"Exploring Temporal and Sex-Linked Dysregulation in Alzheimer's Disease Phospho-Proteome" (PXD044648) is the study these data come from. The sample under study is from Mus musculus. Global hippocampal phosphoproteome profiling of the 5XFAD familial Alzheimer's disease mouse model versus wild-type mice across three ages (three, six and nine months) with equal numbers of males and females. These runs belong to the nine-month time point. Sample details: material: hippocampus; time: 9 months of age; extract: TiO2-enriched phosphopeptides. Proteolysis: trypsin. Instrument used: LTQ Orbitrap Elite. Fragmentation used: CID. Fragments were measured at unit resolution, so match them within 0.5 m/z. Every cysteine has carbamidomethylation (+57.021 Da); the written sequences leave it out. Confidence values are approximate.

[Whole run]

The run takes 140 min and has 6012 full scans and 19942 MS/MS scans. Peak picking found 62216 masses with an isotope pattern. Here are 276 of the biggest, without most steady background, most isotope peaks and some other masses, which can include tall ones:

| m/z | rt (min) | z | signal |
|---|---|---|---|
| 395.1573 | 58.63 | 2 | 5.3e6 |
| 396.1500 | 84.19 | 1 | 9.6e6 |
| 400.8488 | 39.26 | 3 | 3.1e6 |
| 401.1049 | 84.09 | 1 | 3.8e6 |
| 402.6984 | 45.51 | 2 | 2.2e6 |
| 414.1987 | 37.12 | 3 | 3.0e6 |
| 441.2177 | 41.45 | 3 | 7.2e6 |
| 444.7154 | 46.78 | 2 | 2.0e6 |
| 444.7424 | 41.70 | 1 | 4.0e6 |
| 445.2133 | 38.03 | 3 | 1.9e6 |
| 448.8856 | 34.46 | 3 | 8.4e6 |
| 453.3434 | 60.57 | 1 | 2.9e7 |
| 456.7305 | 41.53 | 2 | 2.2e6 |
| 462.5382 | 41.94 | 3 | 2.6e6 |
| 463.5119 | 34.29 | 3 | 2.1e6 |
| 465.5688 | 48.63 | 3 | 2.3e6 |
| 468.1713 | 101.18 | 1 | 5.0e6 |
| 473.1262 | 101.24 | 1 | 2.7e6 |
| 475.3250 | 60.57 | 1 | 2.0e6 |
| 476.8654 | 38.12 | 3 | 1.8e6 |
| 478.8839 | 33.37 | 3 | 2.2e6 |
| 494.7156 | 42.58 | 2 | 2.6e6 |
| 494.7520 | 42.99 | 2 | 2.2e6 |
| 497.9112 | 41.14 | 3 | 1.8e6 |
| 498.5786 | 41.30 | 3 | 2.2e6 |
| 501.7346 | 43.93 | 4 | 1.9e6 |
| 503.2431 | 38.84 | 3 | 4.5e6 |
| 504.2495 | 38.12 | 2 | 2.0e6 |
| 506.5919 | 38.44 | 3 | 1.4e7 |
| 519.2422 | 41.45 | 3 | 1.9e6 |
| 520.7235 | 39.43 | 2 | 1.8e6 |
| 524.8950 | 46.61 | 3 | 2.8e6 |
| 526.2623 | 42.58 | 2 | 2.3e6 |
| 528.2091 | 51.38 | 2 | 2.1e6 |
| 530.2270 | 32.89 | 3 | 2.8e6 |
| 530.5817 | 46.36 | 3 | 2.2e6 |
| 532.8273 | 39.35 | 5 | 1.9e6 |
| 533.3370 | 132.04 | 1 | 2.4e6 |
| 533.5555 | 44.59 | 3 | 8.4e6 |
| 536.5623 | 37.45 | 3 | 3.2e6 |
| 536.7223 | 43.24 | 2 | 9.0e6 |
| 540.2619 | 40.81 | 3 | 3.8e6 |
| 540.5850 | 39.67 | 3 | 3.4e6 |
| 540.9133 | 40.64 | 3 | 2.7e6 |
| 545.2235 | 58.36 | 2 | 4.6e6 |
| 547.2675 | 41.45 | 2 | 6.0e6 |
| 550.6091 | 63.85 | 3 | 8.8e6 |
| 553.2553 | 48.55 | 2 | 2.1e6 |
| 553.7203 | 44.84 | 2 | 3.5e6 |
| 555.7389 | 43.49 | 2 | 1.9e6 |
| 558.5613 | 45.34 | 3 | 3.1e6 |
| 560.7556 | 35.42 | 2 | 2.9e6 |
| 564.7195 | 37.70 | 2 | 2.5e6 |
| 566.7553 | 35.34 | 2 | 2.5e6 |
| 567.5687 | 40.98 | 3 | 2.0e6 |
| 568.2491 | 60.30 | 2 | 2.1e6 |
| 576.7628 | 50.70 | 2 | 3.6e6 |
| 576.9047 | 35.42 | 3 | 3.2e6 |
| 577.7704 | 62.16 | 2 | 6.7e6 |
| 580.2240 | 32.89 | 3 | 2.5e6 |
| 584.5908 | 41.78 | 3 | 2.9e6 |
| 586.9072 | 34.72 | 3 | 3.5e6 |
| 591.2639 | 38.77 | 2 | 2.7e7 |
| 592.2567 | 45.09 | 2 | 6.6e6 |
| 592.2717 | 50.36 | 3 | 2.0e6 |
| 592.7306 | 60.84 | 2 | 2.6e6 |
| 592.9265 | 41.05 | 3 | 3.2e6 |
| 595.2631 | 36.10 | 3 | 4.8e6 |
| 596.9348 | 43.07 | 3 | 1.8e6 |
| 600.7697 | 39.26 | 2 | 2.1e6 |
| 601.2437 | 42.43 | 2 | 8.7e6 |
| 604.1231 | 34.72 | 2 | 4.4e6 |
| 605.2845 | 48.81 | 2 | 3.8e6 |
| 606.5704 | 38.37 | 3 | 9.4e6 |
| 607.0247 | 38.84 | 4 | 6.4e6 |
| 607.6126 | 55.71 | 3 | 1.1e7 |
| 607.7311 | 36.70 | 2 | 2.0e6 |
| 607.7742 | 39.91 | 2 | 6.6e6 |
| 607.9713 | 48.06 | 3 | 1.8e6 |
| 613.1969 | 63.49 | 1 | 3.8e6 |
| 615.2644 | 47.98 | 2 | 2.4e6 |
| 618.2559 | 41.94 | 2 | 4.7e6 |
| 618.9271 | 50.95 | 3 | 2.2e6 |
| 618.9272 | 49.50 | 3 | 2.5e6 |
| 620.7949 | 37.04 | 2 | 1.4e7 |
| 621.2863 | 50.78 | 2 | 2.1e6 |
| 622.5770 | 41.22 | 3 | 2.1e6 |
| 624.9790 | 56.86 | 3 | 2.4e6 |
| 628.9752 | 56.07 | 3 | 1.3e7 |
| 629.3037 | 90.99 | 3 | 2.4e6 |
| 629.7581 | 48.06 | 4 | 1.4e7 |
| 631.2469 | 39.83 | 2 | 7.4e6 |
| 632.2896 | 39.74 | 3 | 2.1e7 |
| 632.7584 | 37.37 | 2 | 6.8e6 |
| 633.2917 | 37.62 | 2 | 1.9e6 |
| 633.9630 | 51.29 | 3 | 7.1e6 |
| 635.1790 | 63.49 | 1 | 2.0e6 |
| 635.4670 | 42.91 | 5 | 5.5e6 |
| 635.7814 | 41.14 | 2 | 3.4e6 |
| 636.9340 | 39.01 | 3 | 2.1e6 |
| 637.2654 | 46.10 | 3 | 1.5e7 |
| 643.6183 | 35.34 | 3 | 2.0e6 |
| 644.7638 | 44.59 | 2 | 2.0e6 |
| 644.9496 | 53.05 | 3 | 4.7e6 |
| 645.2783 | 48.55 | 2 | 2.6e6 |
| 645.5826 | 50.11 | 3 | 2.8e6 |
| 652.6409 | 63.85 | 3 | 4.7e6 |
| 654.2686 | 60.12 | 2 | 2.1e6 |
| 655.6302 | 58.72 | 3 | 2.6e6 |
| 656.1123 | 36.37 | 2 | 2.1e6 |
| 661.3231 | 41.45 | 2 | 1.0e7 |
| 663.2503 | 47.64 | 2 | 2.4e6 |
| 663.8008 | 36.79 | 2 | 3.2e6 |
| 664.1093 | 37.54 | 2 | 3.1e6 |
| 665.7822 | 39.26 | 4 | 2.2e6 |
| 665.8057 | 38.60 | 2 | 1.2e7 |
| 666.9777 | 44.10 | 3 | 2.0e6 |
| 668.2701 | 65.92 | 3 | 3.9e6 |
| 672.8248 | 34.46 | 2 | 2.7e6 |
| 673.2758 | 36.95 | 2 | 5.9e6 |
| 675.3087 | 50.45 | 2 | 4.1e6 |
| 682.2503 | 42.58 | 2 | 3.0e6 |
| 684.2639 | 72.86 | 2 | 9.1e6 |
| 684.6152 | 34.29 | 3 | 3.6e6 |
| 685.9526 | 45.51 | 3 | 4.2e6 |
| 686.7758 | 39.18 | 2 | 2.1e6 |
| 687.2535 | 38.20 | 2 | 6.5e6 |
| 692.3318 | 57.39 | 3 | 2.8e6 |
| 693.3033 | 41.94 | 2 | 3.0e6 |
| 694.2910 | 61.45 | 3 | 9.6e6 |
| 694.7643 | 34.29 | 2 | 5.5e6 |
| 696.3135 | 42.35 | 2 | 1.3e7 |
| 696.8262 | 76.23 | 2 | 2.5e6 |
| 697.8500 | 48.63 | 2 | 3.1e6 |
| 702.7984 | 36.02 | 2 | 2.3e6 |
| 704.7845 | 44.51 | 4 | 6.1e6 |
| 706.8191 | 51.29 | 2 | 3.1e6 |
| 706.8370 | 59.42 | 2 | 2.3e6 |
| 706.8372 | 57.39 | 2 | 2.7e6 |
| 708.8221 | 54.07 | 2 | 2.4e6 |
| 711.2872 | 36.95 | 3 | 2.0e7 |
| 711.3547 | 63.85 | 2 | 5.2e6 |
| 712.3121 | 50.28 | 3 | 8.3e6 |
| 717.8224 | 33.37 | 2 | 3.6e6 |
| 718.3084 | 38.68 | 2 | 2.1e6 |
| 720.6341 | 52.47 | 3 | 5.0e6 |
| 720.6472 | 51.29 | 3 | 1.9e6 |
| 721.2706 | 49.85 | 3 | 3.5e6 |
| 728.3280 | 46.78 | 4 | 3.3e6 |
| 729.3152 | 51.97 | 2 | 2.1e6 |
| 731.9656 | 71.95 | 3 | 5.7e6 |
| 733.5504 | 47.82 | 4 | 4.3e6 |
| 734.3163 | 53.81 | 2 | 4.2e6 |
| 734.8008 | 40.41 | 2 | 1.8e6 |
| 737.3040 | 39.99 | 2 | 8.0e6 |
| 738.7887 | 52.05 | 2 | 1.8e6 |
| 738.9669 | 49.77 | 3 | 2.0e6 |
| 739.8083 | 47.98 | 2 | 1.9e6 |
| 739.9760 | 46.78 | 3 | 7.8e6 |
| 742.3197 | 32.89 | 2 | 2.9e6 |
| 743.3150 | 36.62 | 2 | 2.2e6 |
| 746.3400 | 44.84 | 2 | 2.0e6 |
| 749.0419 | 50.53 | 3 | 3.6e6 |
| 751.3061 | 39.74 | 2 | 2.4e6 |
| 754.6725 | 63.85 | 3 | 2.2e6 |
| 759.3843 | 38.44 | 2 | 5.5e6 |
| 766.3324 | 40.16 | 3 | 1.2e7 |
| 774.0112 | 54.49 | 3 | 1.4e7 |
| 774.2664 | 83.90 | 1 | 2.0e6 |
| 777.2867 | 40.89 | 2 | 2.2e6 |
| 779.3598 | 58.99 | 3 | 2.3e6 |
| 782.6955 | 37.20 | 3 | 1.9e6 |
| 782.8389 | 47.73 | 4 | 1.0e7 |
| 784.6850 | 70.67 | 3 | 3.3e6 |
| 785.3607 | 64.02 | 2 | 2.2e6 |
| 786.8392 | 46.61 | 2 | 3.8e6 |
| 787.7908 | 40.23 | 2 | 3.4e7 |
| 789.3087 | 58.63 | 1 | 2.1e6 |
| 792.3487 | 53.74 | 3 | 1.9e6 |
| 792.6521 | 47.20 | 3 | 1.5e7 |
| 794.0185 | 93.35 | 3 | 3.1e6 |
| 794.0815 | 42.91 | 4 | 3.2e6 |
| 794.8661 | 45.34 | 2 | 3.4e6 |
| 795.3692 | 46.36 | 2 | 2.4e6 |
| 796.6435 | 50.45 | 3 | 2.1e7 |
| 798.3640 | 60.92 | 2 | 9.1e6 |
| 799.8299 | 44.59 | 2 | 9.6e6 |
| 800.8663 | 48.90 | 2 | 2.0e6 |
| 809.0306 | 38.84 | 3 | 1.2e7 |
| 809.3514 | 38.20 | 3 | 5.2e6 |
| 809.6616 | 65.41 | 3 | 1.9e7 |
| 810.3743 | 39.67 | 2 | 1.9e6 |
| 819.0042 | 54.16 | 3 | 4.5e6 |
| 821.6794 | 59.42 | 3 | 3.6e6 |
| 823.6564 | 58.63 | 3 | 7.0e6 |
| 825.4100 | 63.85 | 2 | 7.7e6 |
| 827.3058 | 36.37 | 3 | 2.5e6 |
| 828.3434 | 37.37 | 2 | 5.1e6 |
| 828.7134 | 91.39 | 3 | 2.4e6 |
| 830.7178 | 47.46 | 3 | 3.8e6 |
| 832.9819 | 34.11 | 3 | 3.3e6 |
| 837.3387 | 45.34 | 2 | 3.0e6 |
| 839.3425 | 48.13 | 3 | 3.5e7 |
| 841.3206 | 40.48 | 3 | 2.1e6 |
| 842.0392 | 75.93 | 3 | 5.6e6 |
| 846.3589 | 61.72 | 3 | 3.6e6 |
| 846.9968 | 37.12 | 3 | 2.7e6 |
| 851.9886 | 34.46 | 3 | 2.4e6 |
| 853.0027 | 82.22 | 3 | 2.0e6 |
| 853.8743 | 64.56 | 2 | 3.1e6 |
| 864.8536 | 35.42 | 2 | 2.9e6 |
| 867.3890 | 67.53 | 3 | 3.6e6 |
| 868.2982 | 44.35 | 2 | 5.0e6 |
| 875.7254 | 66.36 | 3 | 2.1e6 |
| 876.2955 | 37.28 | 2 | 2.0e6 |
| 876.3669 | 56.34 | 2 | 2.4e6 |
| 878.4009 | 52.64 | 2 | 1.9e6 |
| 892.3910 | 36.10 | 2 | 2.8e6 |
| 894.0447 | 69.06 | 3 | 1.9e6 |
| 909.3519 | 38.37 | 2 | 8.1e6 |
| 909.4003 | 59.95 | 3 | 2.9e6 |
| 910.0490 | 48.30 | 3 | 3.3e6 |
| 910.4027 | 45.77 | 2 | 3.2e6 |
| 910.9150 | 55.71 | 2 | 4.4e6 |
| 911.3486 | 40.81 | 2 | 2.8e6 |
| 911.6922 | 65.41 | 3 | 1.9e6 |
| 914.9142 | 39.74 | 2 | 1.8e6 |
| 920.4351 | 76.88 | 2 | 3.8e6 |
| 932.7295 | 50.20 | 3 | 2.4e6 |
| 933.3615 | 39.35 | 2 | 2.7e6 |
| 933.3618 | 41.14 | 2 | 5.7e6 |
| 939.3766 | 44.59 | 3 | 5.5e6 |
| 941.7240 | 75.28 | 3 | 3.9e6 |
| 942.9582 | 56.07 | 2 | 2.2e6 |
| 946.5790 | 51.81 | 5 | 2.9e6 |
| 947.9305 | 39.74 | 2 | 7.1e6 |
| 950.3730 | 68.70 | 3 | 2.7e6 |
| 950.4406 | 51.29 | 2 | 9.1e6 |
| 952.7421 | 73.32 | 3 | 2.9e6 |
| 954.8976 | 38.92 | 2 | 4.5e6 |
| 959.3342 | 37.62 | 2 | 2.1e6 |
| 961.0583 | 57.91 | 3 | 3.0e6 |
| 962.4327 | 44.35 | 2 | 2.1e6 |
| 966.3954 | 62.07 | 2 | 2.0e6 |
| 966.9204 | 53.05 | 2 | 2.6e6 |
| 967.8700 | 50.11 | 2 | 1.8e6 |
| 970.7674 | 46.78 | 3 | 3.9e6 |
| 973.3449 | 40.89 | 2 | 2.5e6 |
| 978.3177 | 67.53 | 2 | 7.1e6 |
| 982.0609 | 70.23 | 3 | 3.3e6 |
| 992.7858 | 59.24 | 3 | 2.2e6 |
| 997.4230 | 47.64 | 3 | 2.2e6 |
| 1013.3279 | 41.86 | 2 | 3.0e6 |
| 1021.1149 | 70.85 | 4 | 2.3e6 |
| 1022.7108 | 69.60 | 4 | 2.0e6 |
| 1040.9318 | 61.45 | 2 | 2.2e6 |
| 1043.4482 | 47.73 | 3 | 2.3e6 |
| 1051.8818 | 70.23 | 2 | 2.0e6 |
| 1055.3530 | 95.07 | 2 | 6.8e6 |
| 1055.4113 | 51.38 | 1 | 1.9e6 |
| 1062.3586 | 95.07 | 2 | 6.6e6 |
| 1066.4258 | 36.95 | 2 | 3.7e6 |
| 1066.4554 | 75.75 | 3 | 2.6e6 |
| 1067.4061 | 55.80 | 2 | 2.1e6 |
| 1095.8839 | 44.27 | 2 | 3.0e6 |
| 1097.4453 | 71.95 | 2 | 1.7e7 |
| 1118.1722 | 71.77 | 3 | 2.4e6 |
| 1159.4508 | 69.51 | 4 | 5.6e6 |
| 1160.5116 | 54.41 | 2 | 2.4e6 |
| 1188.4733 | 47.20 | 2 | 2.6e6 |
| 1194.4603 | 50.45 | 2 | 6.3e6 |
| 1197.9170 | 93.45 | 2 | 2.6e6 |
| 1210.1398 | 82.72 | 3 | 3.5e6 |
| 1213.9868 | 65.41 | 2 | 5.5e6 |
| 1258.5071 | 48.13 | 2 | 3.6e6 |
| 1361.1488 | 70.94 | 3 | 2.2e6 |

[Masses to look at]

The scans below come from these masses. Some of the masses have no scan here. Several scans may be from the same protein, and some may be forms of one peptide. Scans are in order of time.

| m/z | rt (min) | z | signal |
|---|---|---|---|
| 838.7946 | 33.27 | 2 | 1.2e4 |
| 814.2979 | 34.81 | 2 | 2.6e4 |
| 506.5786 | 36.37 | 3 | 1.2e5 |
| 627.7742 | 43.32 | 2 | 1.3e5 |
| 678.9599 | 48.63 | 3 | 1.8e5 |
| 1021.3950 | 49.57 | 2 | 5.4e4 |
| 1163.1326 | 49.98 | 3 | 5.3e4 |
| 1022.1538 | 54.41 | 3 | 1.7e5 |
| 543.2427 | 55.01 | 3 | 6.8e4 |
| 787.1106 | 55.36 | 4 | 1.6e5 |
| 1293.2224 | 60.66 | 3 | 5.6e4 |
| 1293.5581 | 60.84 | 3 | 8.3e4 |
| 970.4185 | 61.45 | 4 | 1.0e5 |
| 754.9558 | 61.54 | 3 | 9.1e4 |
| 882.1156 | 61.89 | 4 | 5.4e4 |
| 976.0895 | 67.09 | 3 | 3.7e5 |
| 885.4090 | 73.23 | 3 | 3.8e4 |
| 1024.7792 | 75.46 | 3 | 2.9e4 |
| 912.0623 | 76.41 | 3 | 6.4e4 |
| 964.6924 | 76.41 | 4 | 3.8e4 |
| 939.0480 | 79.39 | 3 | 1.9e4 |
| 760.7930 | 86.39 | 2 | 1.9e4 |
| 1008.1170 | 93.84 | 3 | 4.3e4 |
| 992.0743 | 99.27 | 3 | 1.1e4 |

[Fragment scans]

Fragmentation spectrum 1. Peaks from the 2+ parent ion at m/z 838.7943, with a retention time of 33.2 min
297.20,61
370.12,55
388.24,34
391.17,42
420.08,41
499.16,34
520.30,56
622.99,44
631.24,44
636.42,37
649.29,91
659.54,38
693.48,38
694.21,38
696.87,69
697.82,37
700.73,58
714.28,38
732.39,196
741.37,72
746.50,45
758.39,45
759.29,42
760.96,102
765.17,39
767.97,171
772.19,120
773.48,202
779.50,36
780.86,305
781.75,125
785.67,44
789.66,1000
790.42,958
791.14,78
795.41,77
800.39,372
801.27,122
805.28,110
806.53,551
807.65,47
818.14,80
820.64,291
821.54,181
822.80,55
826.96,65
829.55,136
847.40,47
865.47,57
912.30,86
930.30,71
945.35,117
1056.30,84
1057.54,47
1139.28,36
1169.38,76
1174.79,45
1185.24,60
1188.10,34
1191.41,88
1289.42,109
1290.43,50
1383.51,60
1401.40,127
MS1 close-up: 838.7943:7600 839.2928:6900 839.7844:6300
Best candidate: GGGSESEQS[+79.9663]EEEDEK [0.95]; or GGGSES[+79.9663]EQSEEEDEK [0.05]
Protein: AP-3 complex subunit beta-2 (Ap3b2, Q9JME5)
Interpreted peaks, assuming the first: 370.12: b5-H2O, 388.24: b5, 391.17: y3, 520.30: y4, 631.24: y5-H2O, 649.29: y5, 714.28: b8-H2O, 732.39: b8, 789.66: precursor-H3PO4 2+, 847.40: y7-H3PO4, 930.30: b10-H3PO4, 945.35: y7, 1056.30: y8-NH3, 1139.28: b11-H2O, 1191.41: y10-H3PO4, 1289.42: y10, 1290.43: y10 13C, 1383.51: b13-H2O, 1401.40: b13

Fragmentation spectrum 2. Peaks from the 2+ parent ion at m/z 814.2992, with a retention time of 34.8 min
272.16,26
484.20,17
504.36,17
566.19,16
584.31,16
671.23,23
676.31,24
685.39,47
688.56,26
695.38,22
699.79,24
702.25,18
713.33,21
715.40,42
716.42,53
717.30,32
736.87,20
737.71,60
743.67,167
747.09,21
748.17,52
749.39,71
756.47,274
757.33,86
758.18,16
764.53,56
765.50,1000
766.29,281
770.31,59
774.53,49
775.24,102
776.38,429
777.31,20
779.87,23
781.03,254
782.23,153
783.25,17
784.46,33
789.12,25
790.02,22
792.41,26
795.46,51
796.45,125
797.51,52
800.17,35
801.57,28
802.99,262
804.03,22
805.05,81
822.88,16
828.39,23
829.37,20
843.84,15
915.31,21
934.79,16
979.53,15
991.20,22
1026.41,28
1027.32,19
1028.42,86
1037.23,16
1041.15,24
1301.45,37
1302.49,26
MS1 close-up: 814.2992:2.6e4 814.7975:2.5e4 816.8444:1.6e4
Best candidate: GPGDGAEEDES[+79.9663]NTGGR [0.90]
Protein: Cell cycle exit and neuronal differentiation protein 1 (Cend1, Q9JKC6)
Interpreted peaks: 272.16: y3-NH3, 671.23: y6, 695.38: b8-H2O, 702.25: y7-H3PO4, 713.33: b8, 765.50: precursor-H3PO4 2+, 805.05: precursor-H2O 2+, 828.39: b9, 915.31: y8, 1301.45: y12, 1302.49: y12 13C

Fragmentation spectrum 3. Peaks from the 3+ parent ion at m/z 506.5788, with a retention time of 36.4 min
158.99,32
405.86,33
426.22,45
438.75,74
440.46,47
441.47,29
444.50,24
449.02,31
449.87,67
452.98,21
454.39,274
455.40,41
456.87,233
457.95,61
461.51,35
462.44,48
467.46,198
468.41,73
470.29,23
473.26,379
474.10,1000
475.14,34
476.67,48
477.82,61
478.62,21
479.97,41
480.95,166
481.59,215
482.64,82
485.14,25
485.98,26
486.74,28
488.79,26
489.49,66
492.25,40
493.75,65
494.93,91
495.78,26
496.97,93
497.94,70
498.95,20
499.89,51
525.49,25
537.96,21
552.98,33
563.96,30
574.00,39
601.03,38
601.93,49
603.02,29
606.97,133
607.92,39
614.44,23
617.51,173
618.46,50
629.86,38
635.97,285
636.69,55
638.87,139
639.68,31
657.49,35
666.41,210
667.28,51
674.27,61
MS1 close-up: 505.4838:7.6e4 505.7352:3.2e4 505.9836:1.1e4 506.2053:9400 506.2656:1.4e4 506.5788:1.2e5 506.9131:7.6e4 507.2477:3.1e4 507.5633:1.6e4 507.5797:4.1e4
Best candidate: SVEQS[+79.9663]PPRERPR [0.99]
Protein: Dapper homolog 3 (Dact3, Q0PHV7)
Interpreted peaks: 454.39: y7 2+, 474.10: precursor-H3PO4 3+, 481.59: b8 2+, 496.97: b9-H3PO4 2+, 617.51: y10-H3PO4 2+, 666.41: y10 2+

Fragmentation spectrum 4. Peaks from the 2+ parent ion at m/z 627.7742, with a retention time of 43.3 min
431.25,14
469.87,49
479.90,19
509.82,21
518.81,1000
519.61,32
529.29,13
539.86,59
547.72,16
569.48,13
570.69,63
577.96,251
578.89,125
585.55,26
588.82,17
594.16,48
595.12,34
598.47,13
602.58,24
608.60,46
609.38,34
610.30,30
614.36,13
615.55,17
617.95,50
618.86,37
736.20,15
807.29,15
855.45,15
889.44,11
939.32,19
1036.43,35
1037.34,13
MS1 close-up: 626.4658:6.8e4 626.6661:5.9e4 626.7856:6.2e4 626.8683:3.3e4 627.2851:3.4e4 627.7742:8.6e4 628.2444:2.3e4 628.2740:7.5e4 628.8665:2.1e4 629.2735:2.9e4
Best candidate: FAPPAESGS[+79.9663]PSK [0.40]; or FAPPAES[+79.9663]GSPSK [0.10]; or FAPPAESGSPS[+79.9663]K [0.10]; or none of these [0.40]
Protein: Ras association (RalGDS/AF-6) and pleckstrin homology domains 1 (Raph1, F2Z3U3), if the peptide is right
Interpreted peaks, assuming the first: 469.87: y10-H3PO4 2+, 509.82: y10-H2O 2+, 518.81: y10 2+, 1036.43: y10, 1037.34: y10 13C

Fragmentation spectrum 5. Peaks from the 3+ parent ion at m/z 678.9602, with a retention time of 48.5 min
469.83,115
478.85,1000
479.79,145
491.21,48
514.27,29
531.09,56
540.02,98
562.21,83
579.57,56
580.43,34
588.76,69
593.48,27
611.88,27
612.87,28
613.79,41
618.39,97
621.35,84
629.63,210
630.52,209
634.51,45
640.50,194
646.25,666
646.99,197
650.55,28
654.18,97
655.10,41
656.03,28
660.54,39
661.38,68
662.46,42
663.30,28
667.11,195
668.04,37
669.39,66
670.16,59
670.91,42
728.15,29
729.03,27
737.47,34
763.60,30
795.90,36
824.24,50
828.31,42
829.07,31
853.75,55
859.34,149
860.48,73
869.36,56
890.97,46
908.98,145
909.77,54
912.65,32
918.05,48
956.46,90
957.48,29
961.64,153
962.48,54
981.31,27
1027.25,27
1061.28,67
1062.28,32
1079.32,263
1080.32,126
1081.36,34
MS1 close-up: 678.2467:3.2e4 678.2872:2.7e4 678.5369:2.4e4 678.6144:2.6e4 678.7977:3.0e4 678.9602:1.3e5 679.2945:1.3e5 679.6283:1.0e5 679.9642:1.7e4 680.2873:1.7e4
Best candidate: ISEDSN[+0.9840]HGS[+79.9663]APPSLASDAAK [0.40]; or none of these [0.60]
Protein: 1-phosphatidylinositol 4,5-bisphosphate phosphodiesterase beta-1 (Plcb1, Q9Z1B3), if the peptide is right
Interpreted peaks: 478.85: y10 2+, 540.02: b10 2+ or b11-H3PO4 2+, 562.21: y6, 646.25: precursor-H3PO4 3+, 795.90: y16 2+, 824.24: b8-NH3, 859.34: y9, 956.46: y10, 957.48: y10 13C, 961.64: y19 2+, 981.31: b10-H3PO4, 1061.28: b10-H2O, 1079.32: b10, 1080.32: b10 13C

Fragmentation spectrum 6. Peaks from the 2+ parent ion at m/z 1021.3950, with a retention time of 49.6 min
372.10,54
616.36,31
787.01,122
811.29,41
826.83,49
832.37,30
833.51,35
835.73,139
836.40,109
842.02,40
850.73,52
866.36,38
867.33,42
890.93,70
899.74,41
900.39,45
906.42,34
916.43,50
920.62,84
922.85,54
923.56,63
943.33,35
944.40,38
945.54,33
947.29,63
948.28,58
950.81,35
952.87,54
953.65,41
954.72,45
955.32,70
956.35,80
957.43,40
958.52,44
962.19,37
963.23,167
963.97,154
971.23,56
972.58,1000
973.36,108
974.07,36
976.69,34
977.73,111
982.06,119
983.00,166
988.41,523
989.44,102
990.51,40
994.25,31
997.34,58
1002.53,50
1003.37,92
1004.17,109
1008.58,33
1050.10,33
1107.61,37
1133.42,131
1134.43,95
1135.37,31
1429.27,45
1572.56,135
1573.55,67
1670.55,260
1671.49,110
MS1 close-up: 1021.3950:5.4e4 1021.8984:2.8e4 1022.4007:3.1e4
Best candidate: DQQPSGS[+79.9663]EGEDDDAEAALK [0.50]; or DQQPS[+79.9663]GSEGEDDDAEAALK [0.40]
Protein: THUMP domain-containing protein 1 (Thumpd1, Q99J36)
Interpreted peaks, assuming the first: 372.10: b3, 787.01: y16-H3PO4 2+ or y15 2+, 811.29: b8-H3PO4, 832.37: y8, 835.73: y16 2+, 947.29: y9, 963.97: y18 2+, 972.58: precursor-H3PO4 2+, 997.34: b10-H3PO4, 1133.42: y11, 1134.43: y11 13C, 1572.56: y16-H3PO4, 1670.55: y16, 1671.49: y16 13C

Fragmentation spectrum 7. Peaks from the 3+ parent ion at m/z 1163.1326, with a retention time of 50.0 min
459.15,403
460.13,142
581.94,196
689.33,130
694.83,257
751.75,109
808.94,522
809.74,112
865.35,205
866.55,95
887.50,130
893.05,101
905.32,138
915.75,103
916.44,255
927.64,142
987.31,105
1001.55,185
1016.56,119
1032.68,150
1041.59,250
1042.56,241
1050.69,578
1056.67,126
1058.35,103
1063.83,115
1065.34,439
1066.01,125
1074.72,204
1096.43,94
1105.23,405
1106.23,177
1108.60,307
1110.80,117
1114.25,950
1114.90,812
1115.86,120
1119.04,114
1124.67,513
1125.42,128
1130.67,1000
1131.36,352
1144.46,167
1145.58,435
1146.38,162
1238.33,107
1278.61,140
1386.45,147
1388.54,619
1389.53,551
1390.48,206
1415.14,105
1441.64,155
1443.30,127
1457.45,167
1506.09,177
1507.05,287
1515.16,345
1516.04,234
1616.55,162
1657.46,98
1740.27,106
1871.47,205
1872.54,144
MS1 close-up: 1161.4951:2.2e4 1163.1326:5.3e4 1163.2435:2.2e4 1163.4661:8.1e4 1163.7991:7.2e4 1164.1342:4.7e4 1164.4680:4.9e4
Best candidate: AEDGTEDS[+79.9663]EEEGKAETLGGNPEPCSETEPSQK [0.70]; or AEDGT[+79.9663]EDSEEEGKAETLGGNPEPCSETEPSQK [0.15]
Protein: Inactive tyrosine-protein kinase PEAK1 (Peak1, Q69Z38)
Interpreted peaks, assuming the first: 459.15: y4, 460.13: y4 13C, 581.94: y10 2+, 689.33: y6, 694.83: y12 2+, 751.75: y13 2+, 808.94: y15 2+, 865.35: y16 2+, 887.50: b17-H3PO4 2+, 905.32: y8, 915.75: y17 2+ or b18-H3PO4 2+, 1001.55: b20-H3PO4 2+, 1041.59: b20-H2O 2+, 1050.69: b20 2+, 1058.35: y29 3+, 1065.34: y9, 1096.43: y30 3+, 1108.60: y21 2+, 1114.25: b22-H3PO4 2+, 1130.67: precursor-H3PO4 3+, 1144.46: y10-H2O, 1388.54: y12, 1389.53: y12 13C, 1441.64: b27-H2O 2+, 1443.30: y26 2+, 1457.45: b13, 1506.09: b28-H2O 2+, 1515.16: b28 2+, 1616.55: y15, 1657.46: b15, 1871.47: b17, 1872.54: b17 13C

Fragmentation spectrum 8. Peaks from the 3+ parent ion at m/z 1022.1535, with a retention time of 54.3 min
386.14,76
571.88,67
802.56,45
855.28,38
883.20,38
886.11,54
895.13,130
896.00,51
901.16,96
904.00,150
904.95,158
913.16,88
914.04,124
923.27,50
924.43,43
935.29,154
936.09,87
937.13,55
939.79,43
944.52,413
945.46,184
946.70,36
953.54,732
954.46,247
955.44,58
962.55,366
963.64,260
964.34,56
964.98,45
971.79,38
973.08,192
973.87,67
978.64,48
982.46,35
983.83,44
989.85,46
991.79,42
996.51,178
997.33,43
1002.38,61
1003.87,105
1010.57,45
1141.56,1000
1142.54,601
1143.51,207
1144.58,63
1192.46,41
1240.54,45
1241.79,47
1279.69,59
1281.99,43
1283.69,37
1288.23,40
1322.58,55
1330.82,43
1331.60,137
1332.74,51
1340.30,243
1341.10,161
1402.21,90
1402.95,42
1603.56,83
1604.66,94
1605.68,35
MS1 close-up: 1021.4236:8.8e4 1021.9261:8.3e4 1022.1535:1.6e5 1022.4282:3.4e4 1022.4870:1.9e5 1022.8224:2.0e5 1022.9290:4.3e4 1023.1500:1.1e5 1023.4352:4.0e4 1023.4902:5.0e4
Best candidate: SATPATDGRAT[+79.9663]PATEESTVPATQSSALPAAK [0.30]; or SAT[+79.9663]PATDGRATPATEESTVPATQSSALPAAK [0.20]; or S[+79.9663]ATPATDGRATPATEESTVPATQSSALPAAK [0.20]; or SATPAT[+79.9663]DGRATPATEESTVPATQSSALPAAK [0.10]; or none of these [0.20]
Protein: CaM kinase-like vesicle-associated protein (Camkv, Q3UHL1), if the peptide is right
Interpreted peaks, assuming the first: 386.14: y4, 904.00: b18-H2O 2+, 913.16: b18 2+, 953.54: b19-H2O 2+, 962.55: b19 2+, 978.64: y20 2+, 1141.56: y12, 1142.54: y12 13C, 1240.54: y13, 1283.69: b26 2+, 1331.60: b27-NH3 2+ or b27-H2O 2+, 1340.30: b27 2+

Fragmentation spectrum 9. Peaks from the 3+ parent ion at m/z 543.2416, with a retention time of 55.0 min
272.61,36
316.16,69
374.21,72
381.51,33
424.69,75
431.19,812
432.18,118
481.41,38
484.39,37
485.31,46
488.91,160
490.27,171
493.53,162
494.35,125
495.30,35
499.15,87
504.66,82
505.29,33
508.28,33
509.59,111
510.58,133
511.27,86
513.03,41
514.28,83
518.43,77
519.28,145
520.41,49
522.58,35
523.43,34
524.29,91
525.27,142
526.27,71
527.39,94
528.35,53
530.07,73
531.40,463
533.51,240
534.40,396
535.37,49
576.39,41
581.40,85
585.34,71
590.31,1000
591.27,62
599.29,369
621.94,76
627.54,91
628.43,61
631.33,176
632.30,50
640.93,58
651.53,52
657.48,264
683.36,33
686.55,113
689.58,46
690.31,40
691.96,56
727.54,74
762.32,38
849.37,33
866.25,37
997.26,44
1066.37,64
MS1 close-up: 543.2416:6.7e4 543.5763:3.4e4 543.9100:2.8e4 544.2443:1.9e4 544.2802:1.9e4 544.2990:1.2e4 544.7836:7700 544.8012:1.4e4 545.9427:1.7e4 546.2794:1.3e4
Best candidate: GETPVNS[+79.9663]TMSIGQAR [0.60]; or GET[+79.9663]PVNSTMSIGQAR [0.35]
Protein: Guanine nucleotide-binding protein G(I)/G(S)/G(O) subunit gamma-3 (Gng3, P63216)
Interpreted peaks, assuming the first: 431.19: y4, 484.39: b5, 490.27: b9-H2O 2+, 493.53: b10-H3PO4 2+, 499.15: b9 2+, 510.58: precursor-H3PO4 3+, 527.39: y5-NH3, 581.40: b6-NH3, 590.31: b11-H2O 2+, 599.29: b11 2+, 621.94: y12-H3PO4 2+, 631.33: y6, 632.30: y6 13C, 691.96: b13 2+, 762.32: y7, 866.25: b8, 997.26: b9, 1066.37: b10-H2O

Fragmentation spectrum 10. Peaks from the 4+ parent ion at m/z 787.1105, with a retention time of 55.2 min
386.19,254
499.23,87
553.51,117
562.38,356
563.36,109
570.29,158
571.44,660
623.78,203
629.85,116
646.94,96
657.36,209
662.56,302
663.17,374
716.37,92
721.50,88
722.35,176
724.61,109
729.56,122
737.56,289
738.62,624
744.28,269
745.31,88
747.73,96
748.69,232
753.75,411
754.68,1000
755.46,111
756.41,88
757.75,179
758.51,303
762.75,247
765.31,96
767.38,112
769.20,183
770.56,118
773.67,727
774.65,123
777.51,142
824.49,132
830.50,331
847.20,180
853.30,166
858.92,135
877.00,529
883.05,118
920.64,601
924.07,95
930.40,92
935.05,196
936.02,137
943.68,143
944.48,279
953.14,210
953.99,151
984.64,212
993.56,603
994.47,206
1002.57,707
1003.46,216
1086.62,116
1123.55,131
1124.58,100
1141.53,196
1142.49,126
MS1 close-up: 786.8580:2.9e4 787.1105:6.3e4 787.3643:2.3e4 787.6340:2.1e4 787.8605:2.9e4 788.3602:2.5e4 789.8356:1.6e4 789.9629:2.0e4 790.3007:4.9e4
Best candidate: SAT[+79.9663]PATDGRAT[+79.9663]PATEESTVPATQSSALPAAK isolated at M+1 [0.30]; or S[+79.9663]ATPATDGRAT[+79.9663]PATEESTVPATQSSALPAAK isolated at M+1 [0.15]; or S[+79.9663]AT[+79.9663]PATDGRATPATEESTVPATQSSALPAAK isolated at M+1 [0.15]; or SATPAT[+79.9663]DGRAT[+79.9663]PATEESTVPATQSSALPAAK isolated at M+1 [0.05]; or none of these [0.35]
Protein: CaM kinase-like vesicle-associated protein (Camkv, Q3UHL1), if the peptide is right
Interpreted peaks, assuming the first: 386.19: y4, 499.23: y5, 570.29: y6, 571.44: y12 2+, 657.36: y7, 744.28: y8, 853.30: b17-H3PO4 2+, 858.92: b16 2+, 993.56: b19-H2O 2+, 1002.57: b19 2+, 1086.62: b21 2+, 1123.55: y12-H2O, 1124.58: y12-H2O 13C, 1141.53: y12, 1142.49: y12 13C

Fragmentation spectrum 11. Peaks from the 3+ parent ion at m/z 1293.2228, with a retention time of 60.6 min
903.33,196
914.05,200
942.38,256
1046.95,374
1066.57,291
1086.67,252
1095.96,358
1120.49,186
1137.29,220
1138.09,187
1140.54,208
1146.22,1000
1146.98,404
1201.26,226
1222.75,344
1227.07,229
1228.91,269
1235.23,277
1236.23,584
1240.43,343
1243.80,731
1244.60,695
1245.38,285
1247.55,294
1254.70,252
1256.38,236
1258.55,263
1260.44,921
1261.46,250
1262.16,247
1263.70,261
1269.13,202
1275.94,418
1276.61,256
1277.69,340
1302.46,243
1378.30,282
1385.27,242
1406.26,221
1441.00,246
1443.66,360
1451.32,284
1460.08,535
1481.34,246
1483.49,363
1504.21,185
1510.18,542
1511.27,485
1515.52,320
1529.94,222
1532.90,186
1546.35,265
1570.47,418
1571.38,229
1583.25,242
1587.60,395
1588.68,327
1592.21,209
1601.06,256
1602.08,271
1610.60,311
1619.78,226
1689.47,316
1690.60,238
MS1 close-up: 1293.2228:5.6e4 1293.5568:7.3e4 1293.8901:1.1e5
Best candidate: SATPATDGSATPATDGSVTPATDGSIT[+79.9663]PATDGSVT[+79.9663]PATDR [0.10]; or SATPATDGSATPATDGSVT[+79.9663]PATDGSITPATDGSVT[+79.9663]PATDR [0.10]; or SATPATDGSATPATDGSVTPATDGS[+79.9663]ITPATDGSVT[+79.9663]PATDR [0.05]; or none of these [0.75]
Protein: CaM kinase-like vesicle-associated protein (Camkv, Q3UHL1), if the peptide is right
Interpreted peaks, assuming the first: 903.33: y17 2+, 942.38: b11-H2O, 1046.95: y20 2+, 1146.22: y22 2+, 1260.44: precursor-H3PO4 3+, 1460.08: y29 2+, 1510.18: y30 2+, 1587.60: b18, 1588.68: b18 13C

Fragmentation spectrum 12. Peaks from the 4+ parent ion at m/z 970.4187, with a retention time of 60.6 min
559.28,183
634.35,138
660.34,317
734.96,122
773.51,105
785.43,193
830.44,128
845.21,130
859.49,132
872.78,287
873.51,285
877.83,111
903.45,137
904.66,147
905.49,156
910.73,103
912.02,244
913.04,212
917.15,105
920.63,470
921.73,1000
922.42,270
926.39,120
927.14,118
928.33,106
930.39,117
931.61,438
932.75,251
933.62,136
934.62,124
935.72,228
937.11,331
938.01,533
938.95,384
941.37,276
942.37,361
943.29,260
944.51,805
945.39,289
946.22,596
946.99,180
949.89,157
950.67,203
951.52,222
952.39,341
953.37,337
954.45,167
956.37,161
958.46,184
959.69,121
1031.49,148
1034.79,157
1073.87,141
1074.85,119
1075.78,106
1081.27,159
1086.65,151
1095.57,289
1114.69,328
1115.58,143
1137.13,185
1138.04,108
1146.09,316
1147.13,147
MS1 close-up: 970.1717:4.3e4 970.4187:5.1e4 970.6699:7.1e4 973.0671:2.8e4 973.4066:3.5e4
Best candidate: no confident match

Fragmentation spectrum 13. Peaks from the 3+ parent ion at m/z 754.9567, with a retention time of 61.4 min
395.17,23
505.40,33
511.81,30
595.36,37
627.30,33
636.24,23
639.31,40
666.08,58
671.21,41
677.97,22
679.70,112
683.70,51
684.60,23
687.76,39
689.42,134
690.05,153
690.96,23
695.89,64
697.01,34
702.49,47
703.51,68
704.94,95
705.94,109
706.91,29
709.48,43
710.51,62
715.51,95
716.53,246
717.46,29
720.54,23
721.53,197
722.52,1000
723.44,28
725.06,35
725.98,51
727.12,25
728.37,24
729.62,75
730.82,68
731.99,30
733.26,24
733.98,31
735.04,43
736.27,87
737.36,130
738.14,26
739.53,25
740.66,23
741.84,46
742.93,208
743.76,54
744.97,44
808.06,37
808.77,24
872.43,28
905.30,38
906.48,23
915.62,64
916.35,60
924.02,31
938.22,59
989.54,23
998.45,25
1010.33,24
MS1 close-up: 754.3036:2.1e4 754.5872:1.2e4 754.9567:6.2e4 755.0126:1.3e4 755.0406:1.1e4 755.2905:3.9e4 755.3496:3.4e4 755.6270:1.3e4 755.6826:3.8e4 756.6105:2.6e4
Best candidate: GDM[+15.9949]ISQSGLSNS[+79.9663]TESLDS[+79.9663]MK [0.25]; or GDM[+15.9949]ISQSGLSNS[+79.9663]TES[+79.9663]LDSMK [0.15]; or GDM[+15.9949]ISQSGLS[+79.9663]NSTESLDS[+79.9663]MK [0.15]; or GDM[+15.9949]ISQSGLS[+79.9663]NSTES[+79.9663]LDSMK [0.10]; or none of these [0.35]
Protein: Disks large-associated protein 1 (Dlgap1, Q9D415), if the peptide is right
Interpreted peaks, assuming the first: 679.70: y11 2+, 722.52: precursor-H3PO4 3+, 736.27: y12 2+

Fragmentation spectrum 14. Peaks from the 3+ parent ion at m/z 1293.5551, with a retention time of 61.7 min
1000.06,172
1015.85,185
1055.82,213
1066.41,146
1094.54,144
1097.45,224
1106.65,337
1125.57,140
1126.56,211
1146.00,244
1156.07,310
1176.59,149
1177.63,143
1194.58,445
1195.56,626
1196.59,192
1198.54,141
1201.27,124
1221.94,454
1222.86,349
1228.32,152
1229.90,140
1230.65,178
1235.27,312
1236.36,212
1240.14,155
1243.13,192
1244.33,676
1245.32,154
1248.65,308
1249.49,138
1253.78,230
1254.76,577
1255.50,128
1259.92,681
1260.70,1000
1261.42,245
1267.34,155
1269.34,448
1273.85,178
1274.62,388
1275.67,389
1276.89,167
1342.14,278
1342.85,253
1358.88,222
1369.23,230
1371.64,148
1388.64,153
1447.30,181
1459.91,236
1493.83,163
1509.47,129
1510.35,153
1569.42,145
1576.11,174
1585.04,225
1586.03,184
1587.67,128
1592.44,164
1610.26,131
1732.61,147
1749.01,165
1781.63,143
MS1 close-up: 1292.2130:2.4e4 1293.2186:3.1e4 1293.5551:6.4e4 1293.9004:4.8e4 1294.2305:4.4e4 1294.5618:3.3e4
Best candidate: unknown

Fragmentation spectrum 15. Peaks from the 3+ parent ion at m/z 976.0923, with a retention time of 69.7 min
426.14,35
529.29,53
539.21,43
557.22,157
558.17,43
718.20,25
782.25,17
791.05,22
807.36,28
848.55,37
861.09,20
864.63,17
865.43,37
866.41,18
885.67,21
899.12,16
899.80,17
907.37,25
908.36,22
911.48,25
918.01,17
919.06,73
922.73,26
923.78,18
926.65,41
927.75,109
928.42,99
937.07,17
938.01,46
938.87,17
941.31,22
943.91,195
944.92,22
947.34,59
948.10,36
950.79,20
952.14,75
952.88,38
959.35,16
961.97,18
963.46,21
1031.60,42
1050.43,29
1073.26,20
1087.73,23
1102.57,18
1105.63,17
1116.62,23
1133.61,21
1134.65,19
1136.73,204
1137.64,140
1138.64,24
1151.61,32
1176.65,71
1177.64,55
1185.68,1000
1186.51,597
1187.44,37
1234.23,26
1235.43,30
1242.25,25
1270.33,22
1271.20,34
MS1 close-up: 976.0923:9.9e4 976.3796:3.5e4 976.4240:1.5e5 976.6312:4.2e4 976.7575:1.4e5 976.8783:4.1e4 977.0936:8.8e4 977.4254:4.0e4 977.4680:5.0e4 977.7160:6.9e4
Best candidate: TGDLGIPPNPEDRS[+79.9663]PS[+79.9663]PEPIYNSEGK [0.75]; or TGDLGIPPNPEDRS[+79.9663]PSPEPIYNS[+79.9663]EGK [0.05]; or TGDLGIPPNPEDRSPS[+79.9663]PEPIYNS[+79.9663]EGK [0.05]
Protein: Splicing factor 1 (Sf1, Q64213)
Interpreted peaks, assuming the first: 426.14: b5-H2O, 539.21: b6-H2O, 557.22: b6, 558.17: b6 13C, 861.09: y14 2+, 865.43: b9, 866.41: b9 13C, 907.37: y8, 943.91: precursor-H3PO4 3+, 1031.60: y17 2+, 1133.61: y10, 1134.65: y10 13C, 1136.73: y20-H3PO4 2+ or y19 2+, 1185.68: y20 2+, 1242.25: y21 2+

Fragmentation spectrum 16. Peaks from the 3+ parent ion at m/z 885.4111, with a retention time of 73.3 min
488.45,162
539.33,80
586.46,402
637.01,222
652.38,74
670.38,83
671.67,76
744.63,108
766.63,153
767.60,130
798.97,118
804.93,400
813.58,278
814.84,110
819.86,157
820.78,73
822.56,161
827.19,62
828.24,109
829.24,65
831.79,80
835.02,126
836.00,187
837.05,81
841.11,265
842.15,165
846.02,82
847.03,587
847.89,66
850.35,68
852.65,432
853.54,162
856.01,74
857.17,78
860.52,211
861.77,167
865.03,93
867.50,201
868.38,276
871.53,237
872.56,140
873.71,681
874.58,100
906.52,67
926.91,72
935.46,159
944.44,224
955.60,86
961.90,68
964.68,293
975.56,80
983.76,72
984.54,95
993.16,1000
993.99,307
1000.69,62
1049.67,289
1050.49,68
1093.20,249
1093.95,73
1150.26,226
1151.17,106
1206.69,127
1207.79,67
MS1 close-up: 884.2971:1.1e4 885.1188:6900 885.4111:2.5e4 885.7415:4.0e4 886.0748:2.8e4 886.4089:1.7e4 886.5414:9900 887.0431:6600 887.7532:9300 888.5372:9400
Best candidate: ELLNSLGGESS[+79.9663]GGTTPVGSFHTEAAR [0.45]; or ELLNSLGGES[+79.9663]SGGTTPVGSFHTEAAR [0.35]; or ELLNSLGGESSGGTT[+79.9663]PVGSFHTEAAR [0.10]; or ELLNSLGGESSGGT[+79.9663]TPVGSFHTEAAR [0.05]
Protein: Rho guanine nucleotide exchange factor 11 (Arhgef11, Q68FM7)
Interpreted peaks, assuming the first: 488.45: y9 2+, 539.33: b5-H2O, 586.46: y11 2+, 637.01: y12 2+, 652.38: b6-H2O, 670.38: b6, 744.63: y15 2+, 804.93: y24 3+, 819.86: b18-H3PO4 2+, 822.56: y17-H3PO4 2+, 828.24: y16 2+, 852.65: precursor-H3PO4 3+, 871.53: y17 2+, 926.91: y18-H2O 2+, 964.68: y19 2+, 975.56: y9, 993.16: y20 2+, 1049.67: y21 2+, 1093.20: y22 2+, 1150.26: y23 2+, 1206.69: y24 2+

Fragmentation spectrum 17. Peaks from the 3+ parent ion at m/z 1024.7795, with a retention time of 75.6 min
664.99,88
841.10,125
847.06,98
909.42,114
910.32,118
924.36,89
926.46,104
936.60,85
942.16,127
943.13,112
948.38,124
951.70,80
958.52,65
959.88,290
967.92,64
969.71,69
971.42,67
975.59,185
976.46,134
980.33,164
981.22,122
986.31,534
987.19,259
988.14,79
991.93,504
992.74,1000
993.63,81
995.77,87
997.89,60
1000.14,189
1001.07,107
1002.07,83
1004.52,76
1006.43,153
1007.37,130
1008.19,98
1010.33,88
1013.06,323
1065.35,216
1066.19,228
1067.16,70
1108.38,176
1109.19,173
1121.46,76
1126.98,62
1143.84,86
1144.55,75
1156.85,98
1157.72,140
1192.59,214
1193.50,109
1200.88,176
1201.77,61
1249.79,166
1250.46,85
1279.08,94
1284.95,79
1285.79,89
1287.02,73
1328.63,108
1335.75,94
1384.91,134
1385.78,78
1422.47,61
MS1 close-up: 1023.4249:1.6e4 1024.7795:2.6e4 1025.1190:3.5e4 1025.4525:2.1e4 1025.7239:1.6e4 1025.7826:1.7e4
Best candidate: TEDGTANAGS[+79.9663]DYEFTEGTVIFKPGETQK [0.40]; or TEDGTANAGSDYEFTEGTVIFKPGET[+79.9663]QK [0.30]; or TEDGTANAGSDYEFTEGT[+79.9663]VIFKPGETQK [0.10]; or TEDGTANAGSDYEFT[+79.9663]EGTVIFKPGETQK [0.05]; or none of these [0.15]
Protein: Sodium/calcium exchanger 1 (Q9ET74)
Interpreted peaks, assuming the first: 948.38: y26 3+, 991.93: precursor-H3PO4 3+, 1004.52: b19-H2O 2+, 1013.06: b19 2+, 1143.84: b21 2+ or y21-H3PO4 2+, 1192.59: y21 2+, 1249.79: y22 2+, 1335.75: y24 2+

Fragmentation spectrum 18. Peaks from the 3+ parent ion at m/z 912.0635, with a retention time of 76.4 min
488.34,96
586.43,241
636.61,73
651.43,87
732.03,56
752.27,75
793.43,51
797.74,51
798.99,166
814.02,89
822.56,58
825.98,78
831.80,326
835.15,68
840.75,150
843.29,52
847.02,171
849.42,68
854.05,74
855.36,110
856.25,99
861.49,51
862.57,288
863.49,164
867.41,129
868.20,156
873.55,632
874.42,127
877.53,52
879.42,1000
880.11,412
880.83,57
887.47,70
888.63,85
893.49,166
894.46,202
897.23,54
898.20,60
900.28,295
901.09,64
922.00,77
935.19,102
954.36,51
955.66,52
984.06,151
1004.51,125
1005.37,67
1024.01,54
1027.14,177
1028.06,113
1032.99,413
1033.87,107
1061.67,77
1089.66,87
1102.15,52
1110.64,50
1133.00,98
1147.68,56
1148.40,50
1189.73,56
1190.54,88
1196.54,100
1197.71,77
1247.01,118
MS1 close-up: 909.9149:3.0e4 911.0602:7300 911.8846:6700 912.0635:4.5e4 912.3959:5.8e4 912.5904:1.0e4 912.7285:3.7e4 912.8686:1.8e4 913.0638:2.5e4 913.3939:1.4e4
Best candidate: ELLNSLGGESS[+79.9663]GGTT[+79.9663]PVGSFHTEAAR [0.25]; or ELLNSLGGESS[+79.9663]GGT[+79.9663]TPVGSFHTEAAR [0.15]; or ELLNSLGGES[+79.9663]SGGTT[+79.9663]PVGSFHTEAAR [0.15]; or ELLNSLGGES[+79.9663]S[+79.9663]GGTTPVGSFHTEAAR [0.10]; or none of these [0.35]
Protein: Rho guanine nucleotide exchange factor 11 (Arhgef11, Q68FM7), if the peptide is right
Interpreted peaks, assuming the first: 488.34: y9 2+, 586.43: y11 2+, 862.57: y17-H3PO4 2+, 868.20: y16 2+, 879.42: precursor-H3PO4 3+, 955.66: y19-H3PO4 2+, 984.06: y20-H3PO4 2+, 1004.51: y19 2+, 1032.99: y20 2+, 1089.66: y21 2+, 1133.00: y22 2+, 1247.01: y24 2+

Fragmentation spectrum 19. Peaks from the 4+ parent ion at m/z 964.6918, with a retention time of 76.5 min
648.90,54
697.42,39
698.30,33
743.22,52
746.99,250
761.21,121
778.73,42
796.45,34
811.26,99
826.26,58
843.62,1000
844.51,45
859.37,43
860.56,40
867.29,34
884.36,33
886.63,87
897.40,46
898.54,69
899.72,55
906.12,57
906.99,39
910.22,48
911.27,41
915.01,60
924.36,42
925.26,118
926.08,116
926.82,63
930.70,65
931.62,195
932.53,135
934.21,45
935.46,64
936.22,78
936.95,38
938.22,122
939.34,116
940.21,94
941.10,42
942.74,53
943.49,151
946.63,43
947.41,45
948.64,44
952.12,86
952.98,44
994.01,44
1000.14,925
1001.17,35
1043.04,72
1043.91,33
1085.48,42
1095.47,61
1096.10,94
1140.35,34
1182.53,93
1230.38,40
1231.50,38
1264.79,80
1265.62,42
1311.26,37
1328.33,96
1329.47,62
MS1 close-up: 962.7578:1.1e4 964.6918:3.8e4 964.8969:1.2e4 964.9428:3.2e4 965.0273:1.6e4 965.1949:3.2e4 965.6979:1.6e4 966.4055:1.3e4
Best candidate: AS[+79.9663]FGEGTEPDQEPPPPYQEQVPVPIYHPTPSQTR [0.65]; or ASFGEGT[+79.9663]EPDQEPPPPYQEQVPVPIYHPTPSQTR [0.20]
Protein: RING finger protein 11 (Rnf11, Q9QYK7)
Interpreted peaks, assuming the first: 746.99: y13 2+, 761.21: b8-H3PO4, 811.26: y21 3+, 843.62: y22 3+, 859.37: b8, 886.63: y23 3+, 925.26: y16 2+, 931.62: b17-H2O 2+, 938.22: b9-H2O, 1000.14: y26 3+, 1264.79: y22 2+, 1328.33: b12

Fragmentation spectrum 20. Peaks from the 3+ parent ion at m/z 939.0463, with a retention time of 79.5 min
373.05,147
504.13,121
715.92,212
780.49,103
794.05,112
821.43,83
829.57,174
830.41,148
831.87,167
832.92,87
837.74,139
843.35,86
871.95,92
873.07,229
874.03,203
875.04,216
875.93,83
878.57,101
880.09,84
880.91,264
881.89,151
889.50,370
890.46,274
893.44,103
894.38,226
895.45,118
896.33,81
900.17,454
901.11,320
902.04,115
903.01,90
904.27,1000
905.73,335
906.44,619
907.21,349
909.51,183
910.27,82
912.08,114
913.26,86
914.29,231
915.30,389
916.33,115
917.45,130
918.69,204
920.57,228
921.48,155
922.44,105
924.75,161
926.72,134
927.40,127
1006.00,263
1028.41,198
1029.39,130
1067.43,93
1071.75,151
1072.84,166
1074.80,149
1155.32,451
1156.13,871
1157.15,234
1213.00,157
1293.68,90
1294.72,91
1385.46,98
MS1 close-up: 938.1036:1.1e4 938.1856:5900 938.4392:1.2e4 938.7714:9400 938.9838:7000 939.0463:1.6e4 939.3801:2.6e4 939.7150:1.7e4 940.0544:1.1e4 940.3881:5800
Best candidate: GGDPGDEMGVLEVES[+79.9663]PVS[+79.9663]PDDSLPEK [0.90]
Protein: TBC1 domain family member 4 (Tbc1d4, Q8BYJ6)
Interpreted peaks: 373.05: y3, 780.49: y13 2+, 829.57: y14 2+, 875.04: b17 2+, 894.38: y15 2+, 900.17: y8, 901.11: y8 13C, 906.44: precursor-H3PO4 3+, 909.51: b18-H3PO4 2+, 915.30: b10, 916.33: b10 13C, 1028.41: b11, 1029.39: b11 13C, 1067.43: y9, 1072.84: b21-H3PO4 2+, 1213.00: b23-H2O 2+, 1293.68: y23 2+, 1385.46: b14

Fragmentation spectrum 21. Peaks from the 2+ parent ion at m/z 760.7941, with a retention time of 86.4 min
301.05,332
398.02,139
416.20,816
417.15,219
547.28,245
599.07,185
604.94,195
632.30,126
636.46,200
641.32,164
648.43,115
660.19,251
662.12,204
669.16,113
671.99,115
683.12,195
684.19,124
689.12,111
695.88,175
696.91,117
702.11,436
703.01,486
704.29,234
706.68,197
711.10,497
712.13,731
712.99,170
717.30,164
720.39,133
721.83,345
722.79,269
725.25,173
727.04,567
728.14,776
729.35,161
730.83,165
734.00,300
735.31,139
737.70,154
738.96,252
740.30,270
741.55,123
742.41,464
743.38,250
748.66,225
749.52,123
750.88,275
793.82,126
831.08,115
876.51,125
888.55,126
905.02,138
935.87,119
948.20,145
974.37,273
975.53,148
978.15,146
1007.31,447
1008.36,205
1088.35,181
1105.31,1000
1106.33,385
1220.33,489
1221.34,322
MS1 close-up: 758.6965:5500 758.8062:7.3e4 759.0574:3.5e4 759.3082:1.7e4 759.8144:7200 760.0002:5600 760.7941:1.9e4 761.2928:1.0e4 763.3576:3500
Best candidate: M[+15.9949]FGS[+79.9663]NLDLMDPGQ [0.99]
Protein: cAMP-dependent protein kinase type II-alpha regulatory subunit (Prkar2a, P12367)
Interpreted peaks: 301.05: y3, 416.20: y4, 417.15: y4 13C, 660.19: y6, 712.13: precursor-H3PO4 2+, 728.14: b6-H2O, 974.37: b8, 975.53: b8 13C, 1007.31: b9-H3PO4, 1008.36: b9-H3PO4 13C, 1088.35: b9-NH3, 1105.31: b9, 1106.33: b9 13C, 1220.33: b10, 1221.34: b10 13C

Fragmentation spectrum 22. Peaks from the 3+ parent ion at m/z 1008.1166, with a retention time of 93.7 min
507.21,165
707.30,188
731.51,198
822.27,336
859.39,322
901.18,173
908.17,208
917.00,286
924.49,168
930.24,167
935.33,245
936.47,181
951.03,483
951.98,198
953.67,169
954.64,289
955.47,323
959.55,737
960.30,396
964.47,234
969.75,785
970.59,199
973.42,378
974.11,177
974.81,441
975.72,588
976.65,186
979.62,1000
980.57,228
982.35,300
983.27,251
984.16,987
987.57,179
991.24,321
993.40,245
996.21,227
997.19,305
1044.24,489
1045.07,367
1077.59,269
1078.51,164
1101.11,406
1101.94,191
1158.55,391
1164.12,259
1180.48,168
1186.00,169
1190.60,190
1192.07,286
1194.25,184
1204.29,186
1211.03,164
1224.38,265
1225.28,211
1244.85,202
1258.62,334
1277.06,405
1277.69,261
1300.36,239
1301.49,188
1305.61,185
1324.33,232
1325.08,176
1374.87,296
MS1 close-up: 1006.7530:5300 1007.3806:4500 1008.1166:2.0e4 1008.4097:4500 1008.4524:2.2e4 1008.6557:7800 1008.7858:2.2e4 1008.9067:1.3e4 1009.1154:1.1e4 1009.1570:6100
Best candidate: KSEPSSPDHGSS[+79.9663]AIEQDLAALDAEMTQK [0.40]; or KSEPSS[+79.9663]PDHGSSAIEQDLAALDAEMTQK [0.35]; or KS[+79.9663]EPSSPDHGSSAIEQDLAALDAEMTQK [0.10]; or KSEPS[+79.9663]SPDHGSSAIEQDLAALDAEMTQK [0.10]
Protein: 1-phosphatidylinositol 4,5-bisphosphate phosphodiesterase beta-1 (Plcb1, Q9Z1B3)
Interpreted peaks, assuming the first: 507.21: y4, 707.30: y6, 822.27: y7, 859.39: b16 2+, 917.00: b17 2+ or b26 3+, 924.49: b18-H3PO4 2+, 935.33: y8, 936.47: y8 13C, 964.47: b18-H2O 2+, 973.42: b18 2+, 975.72: precursor-H3PO4 3+, 1044.24: b20 2+, 1077.59: y10, 1078.51: y10 13C, 1101.11: b21 2+, 1158.55: b22 2+, 1190.60: y11, 1194.25: b23 2+, 1204.29: y22 2+, 1258.62: b24 2+, 1305.61: y12, 1324.33: b25 2+, 1374.87: b26 2+

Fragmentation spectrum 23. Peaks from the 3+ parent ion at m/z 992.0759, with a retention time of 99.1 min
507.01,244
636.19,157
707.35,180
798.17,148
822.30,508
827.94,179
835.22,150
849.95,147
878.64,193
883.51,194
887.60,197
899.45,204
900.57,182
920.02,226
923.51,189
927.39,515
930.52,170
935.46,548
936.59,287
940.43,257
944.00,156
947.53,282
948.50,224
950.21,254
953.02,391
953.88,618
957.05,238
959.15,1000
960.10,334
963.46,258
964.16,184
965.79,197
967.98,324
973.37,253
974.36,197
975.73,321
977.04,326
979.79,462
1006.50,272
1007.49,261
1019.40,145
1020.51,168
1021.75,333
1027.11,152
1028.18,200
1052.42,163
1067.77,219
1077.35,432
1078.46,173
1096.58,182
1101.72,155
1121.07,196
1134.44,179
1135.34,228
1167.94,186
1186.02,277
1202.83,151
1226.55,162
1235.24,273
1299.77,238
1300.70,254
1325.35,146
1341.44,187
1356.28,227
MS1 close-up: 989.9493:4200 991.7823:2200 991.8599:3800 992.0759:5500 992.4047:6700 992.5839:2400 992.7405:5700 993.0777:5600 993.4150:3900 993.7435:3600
Best candidate: SEPSS[+79.9663]PDHGSS[+79.9663]AIEQDLAALDAEMTQK [0.20]; or S[+79.9663]EPSS[+79.9663]PDHGSSAIEQDLAALDAEMTQK [0.15]; or SEPS[+79.9663]S[+79.9663]PDHGSSAIEQDLAALDAEMTQK [0.15]; or SEPSS[+79.9663]PDHGS[+79.9663]SAIEQDLAALDAEMTQK [0.10]; or none of these [0.40]
Protein: 1-phosphatidylinositol 4,5-bisphosphate phosphodiesterase beta-1 (Plcb1, Q9Z1B3), if the peptide is right
Interpreted peaks, assuming the first: 507.01: y4, 636.19: y5, 707.35: y6, 822.30: y7, 835.22: b15 2+, 935.46: y8, 936.59: y8 13C, 940.43: b17-H2O 2+, 959.15: precursor-H3PO4 3+, 963.46: b10-H3PO4 or y26 3+, 1006.50: y9, 1020.51: b19 2+ or y19-H2O 2+, 1028.18: b20-H3PO4 2+, 1077.35: y10, 1078.46: y10 13C, 1121.07: b22-H3PO4 2+, 1134.44: b21 2+

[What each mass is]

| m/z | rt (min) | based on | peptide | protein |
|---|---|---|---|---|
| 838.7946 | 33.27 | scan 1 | GGGSESEQS[+79.9663]EEEDEK (site uncertain) | Ap3b2 |
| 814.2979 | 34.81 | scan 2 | GPGDGAEEDES[+79.9663]NTGGR | Cend1 |
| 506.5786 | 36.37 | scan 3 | SVEQS[+79.9663]PPRERPR | Dact3 |
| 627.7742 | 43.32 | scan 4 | FAPPAESGS[+79.9663]PSK (only a guess) | Raph1, if the peptide is right |
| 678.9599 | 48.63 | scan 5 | ISEDSN[+0.9840]HGS[+79.9663]APPSLASDAAK (only a guess) | Plcb1, if the peptide is right |
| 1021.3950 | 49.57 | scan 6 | DQQPSGS[+79.9663]EGEDDDAEAALK (site uncertain) | Thumpd1 |
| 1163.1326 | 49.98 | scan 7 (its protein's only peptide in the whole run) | AEDGTEDS[+79.9663]EEEGKAETLGGNPEPCSETEPSQK (site uncertain) | Peak1 (rests on one peptide) |
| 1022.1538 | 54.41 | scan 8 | SATPATDGRAT[+79.9663]PATEESTVPATQSSALPAAK (only a guess) | Camkv, if the peptide is right |
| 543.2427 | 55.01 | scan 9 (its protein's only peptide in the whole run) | GETPVNS[+79.9663]TMSIGQAR (site uncertain) | Gng3 (rests on one peptide) |
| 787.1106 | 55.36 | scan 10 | SAT[+79.9663]PATDGRAT[+79.9663]PATEESTVPATQSSALPAAK isolated at M+1 (only a guess) | Camkv, if the peptide is right |
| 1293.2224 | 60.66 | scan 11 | SATPATDGSATPATDGSVTPATDGSIT[+79.9663]PATDGSVT[+79.9663]PATDR (only a guess) | Camkv, if the peptide is right |
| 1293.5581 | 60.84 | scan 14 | not assigned | - |
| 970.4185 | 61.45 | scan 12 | not assigned | - |
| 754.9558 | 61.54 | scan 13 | GDM[+15.9949]ISQSGLSNS[+79.9663]TESLDS[+79.9663]MK (only a guess) | Dlgap1, if the peptide is right |
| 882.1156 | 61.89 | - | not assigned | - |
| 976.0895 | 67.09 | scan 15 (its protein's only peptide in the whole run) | TGDLGIPPNPEDRS[+79.9663]PS[+79.9663]PEPIYNSEGK (site uncertain) | Sf1 (rests on one peptide) |
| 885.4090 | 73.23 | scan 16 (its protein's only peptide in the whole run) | ELLNSLGGESS[+79.9663]GGTTPVGSFHTEAAR (site uncertain) | Arhgef11 (rests on one peptide) |
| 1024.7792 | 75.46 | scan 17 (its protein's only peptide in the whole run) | TEDGTANAGS[+79.9663]DYEFTEGTVIFKPGETQK (site uncertain) | Sodium/calcium exchanger 1 (Q9ET74) (rests on one peptide) |
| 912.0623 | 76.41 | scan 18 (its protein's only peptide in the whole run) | ELLNSLGGESS[+79.9663]GGTT[+79.9663]PVGSFHTEAAR (only a guess) | Arhgef11, if the peptide is right (rests on one peptide) |
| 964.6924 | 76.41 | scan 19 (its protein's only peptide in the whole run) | AS[+79.9663]FGEGTEPDQEPPPPYQEQVPVPIYHPTPSQTR (site uncertain) | Rnf11 (rests on one peptide) |
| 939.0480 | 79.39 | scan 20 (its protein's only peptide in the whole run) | GGDPGDEMGVLEVES[+79.9663]PVS[+79.9663]PDDSLPEK | Tbc1d4 (rests on one peptide) |
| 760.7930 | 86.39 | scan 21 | M[+15.9949]FGS[+79.9663]NLDLMDPGQ | Prkar2a |
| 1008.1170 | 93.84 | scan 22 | KSEPSSPDHGSS[+79.9663]AIEQDLAALDAEMTQK (site uncertain) | Plcb1 |
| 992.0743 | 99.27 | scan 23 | SEPSS[+79.9663]PDHGSS[+79.9663]AIEQDLAALDAEMTQK (only a guess) | Plcb1, if the peptide is right |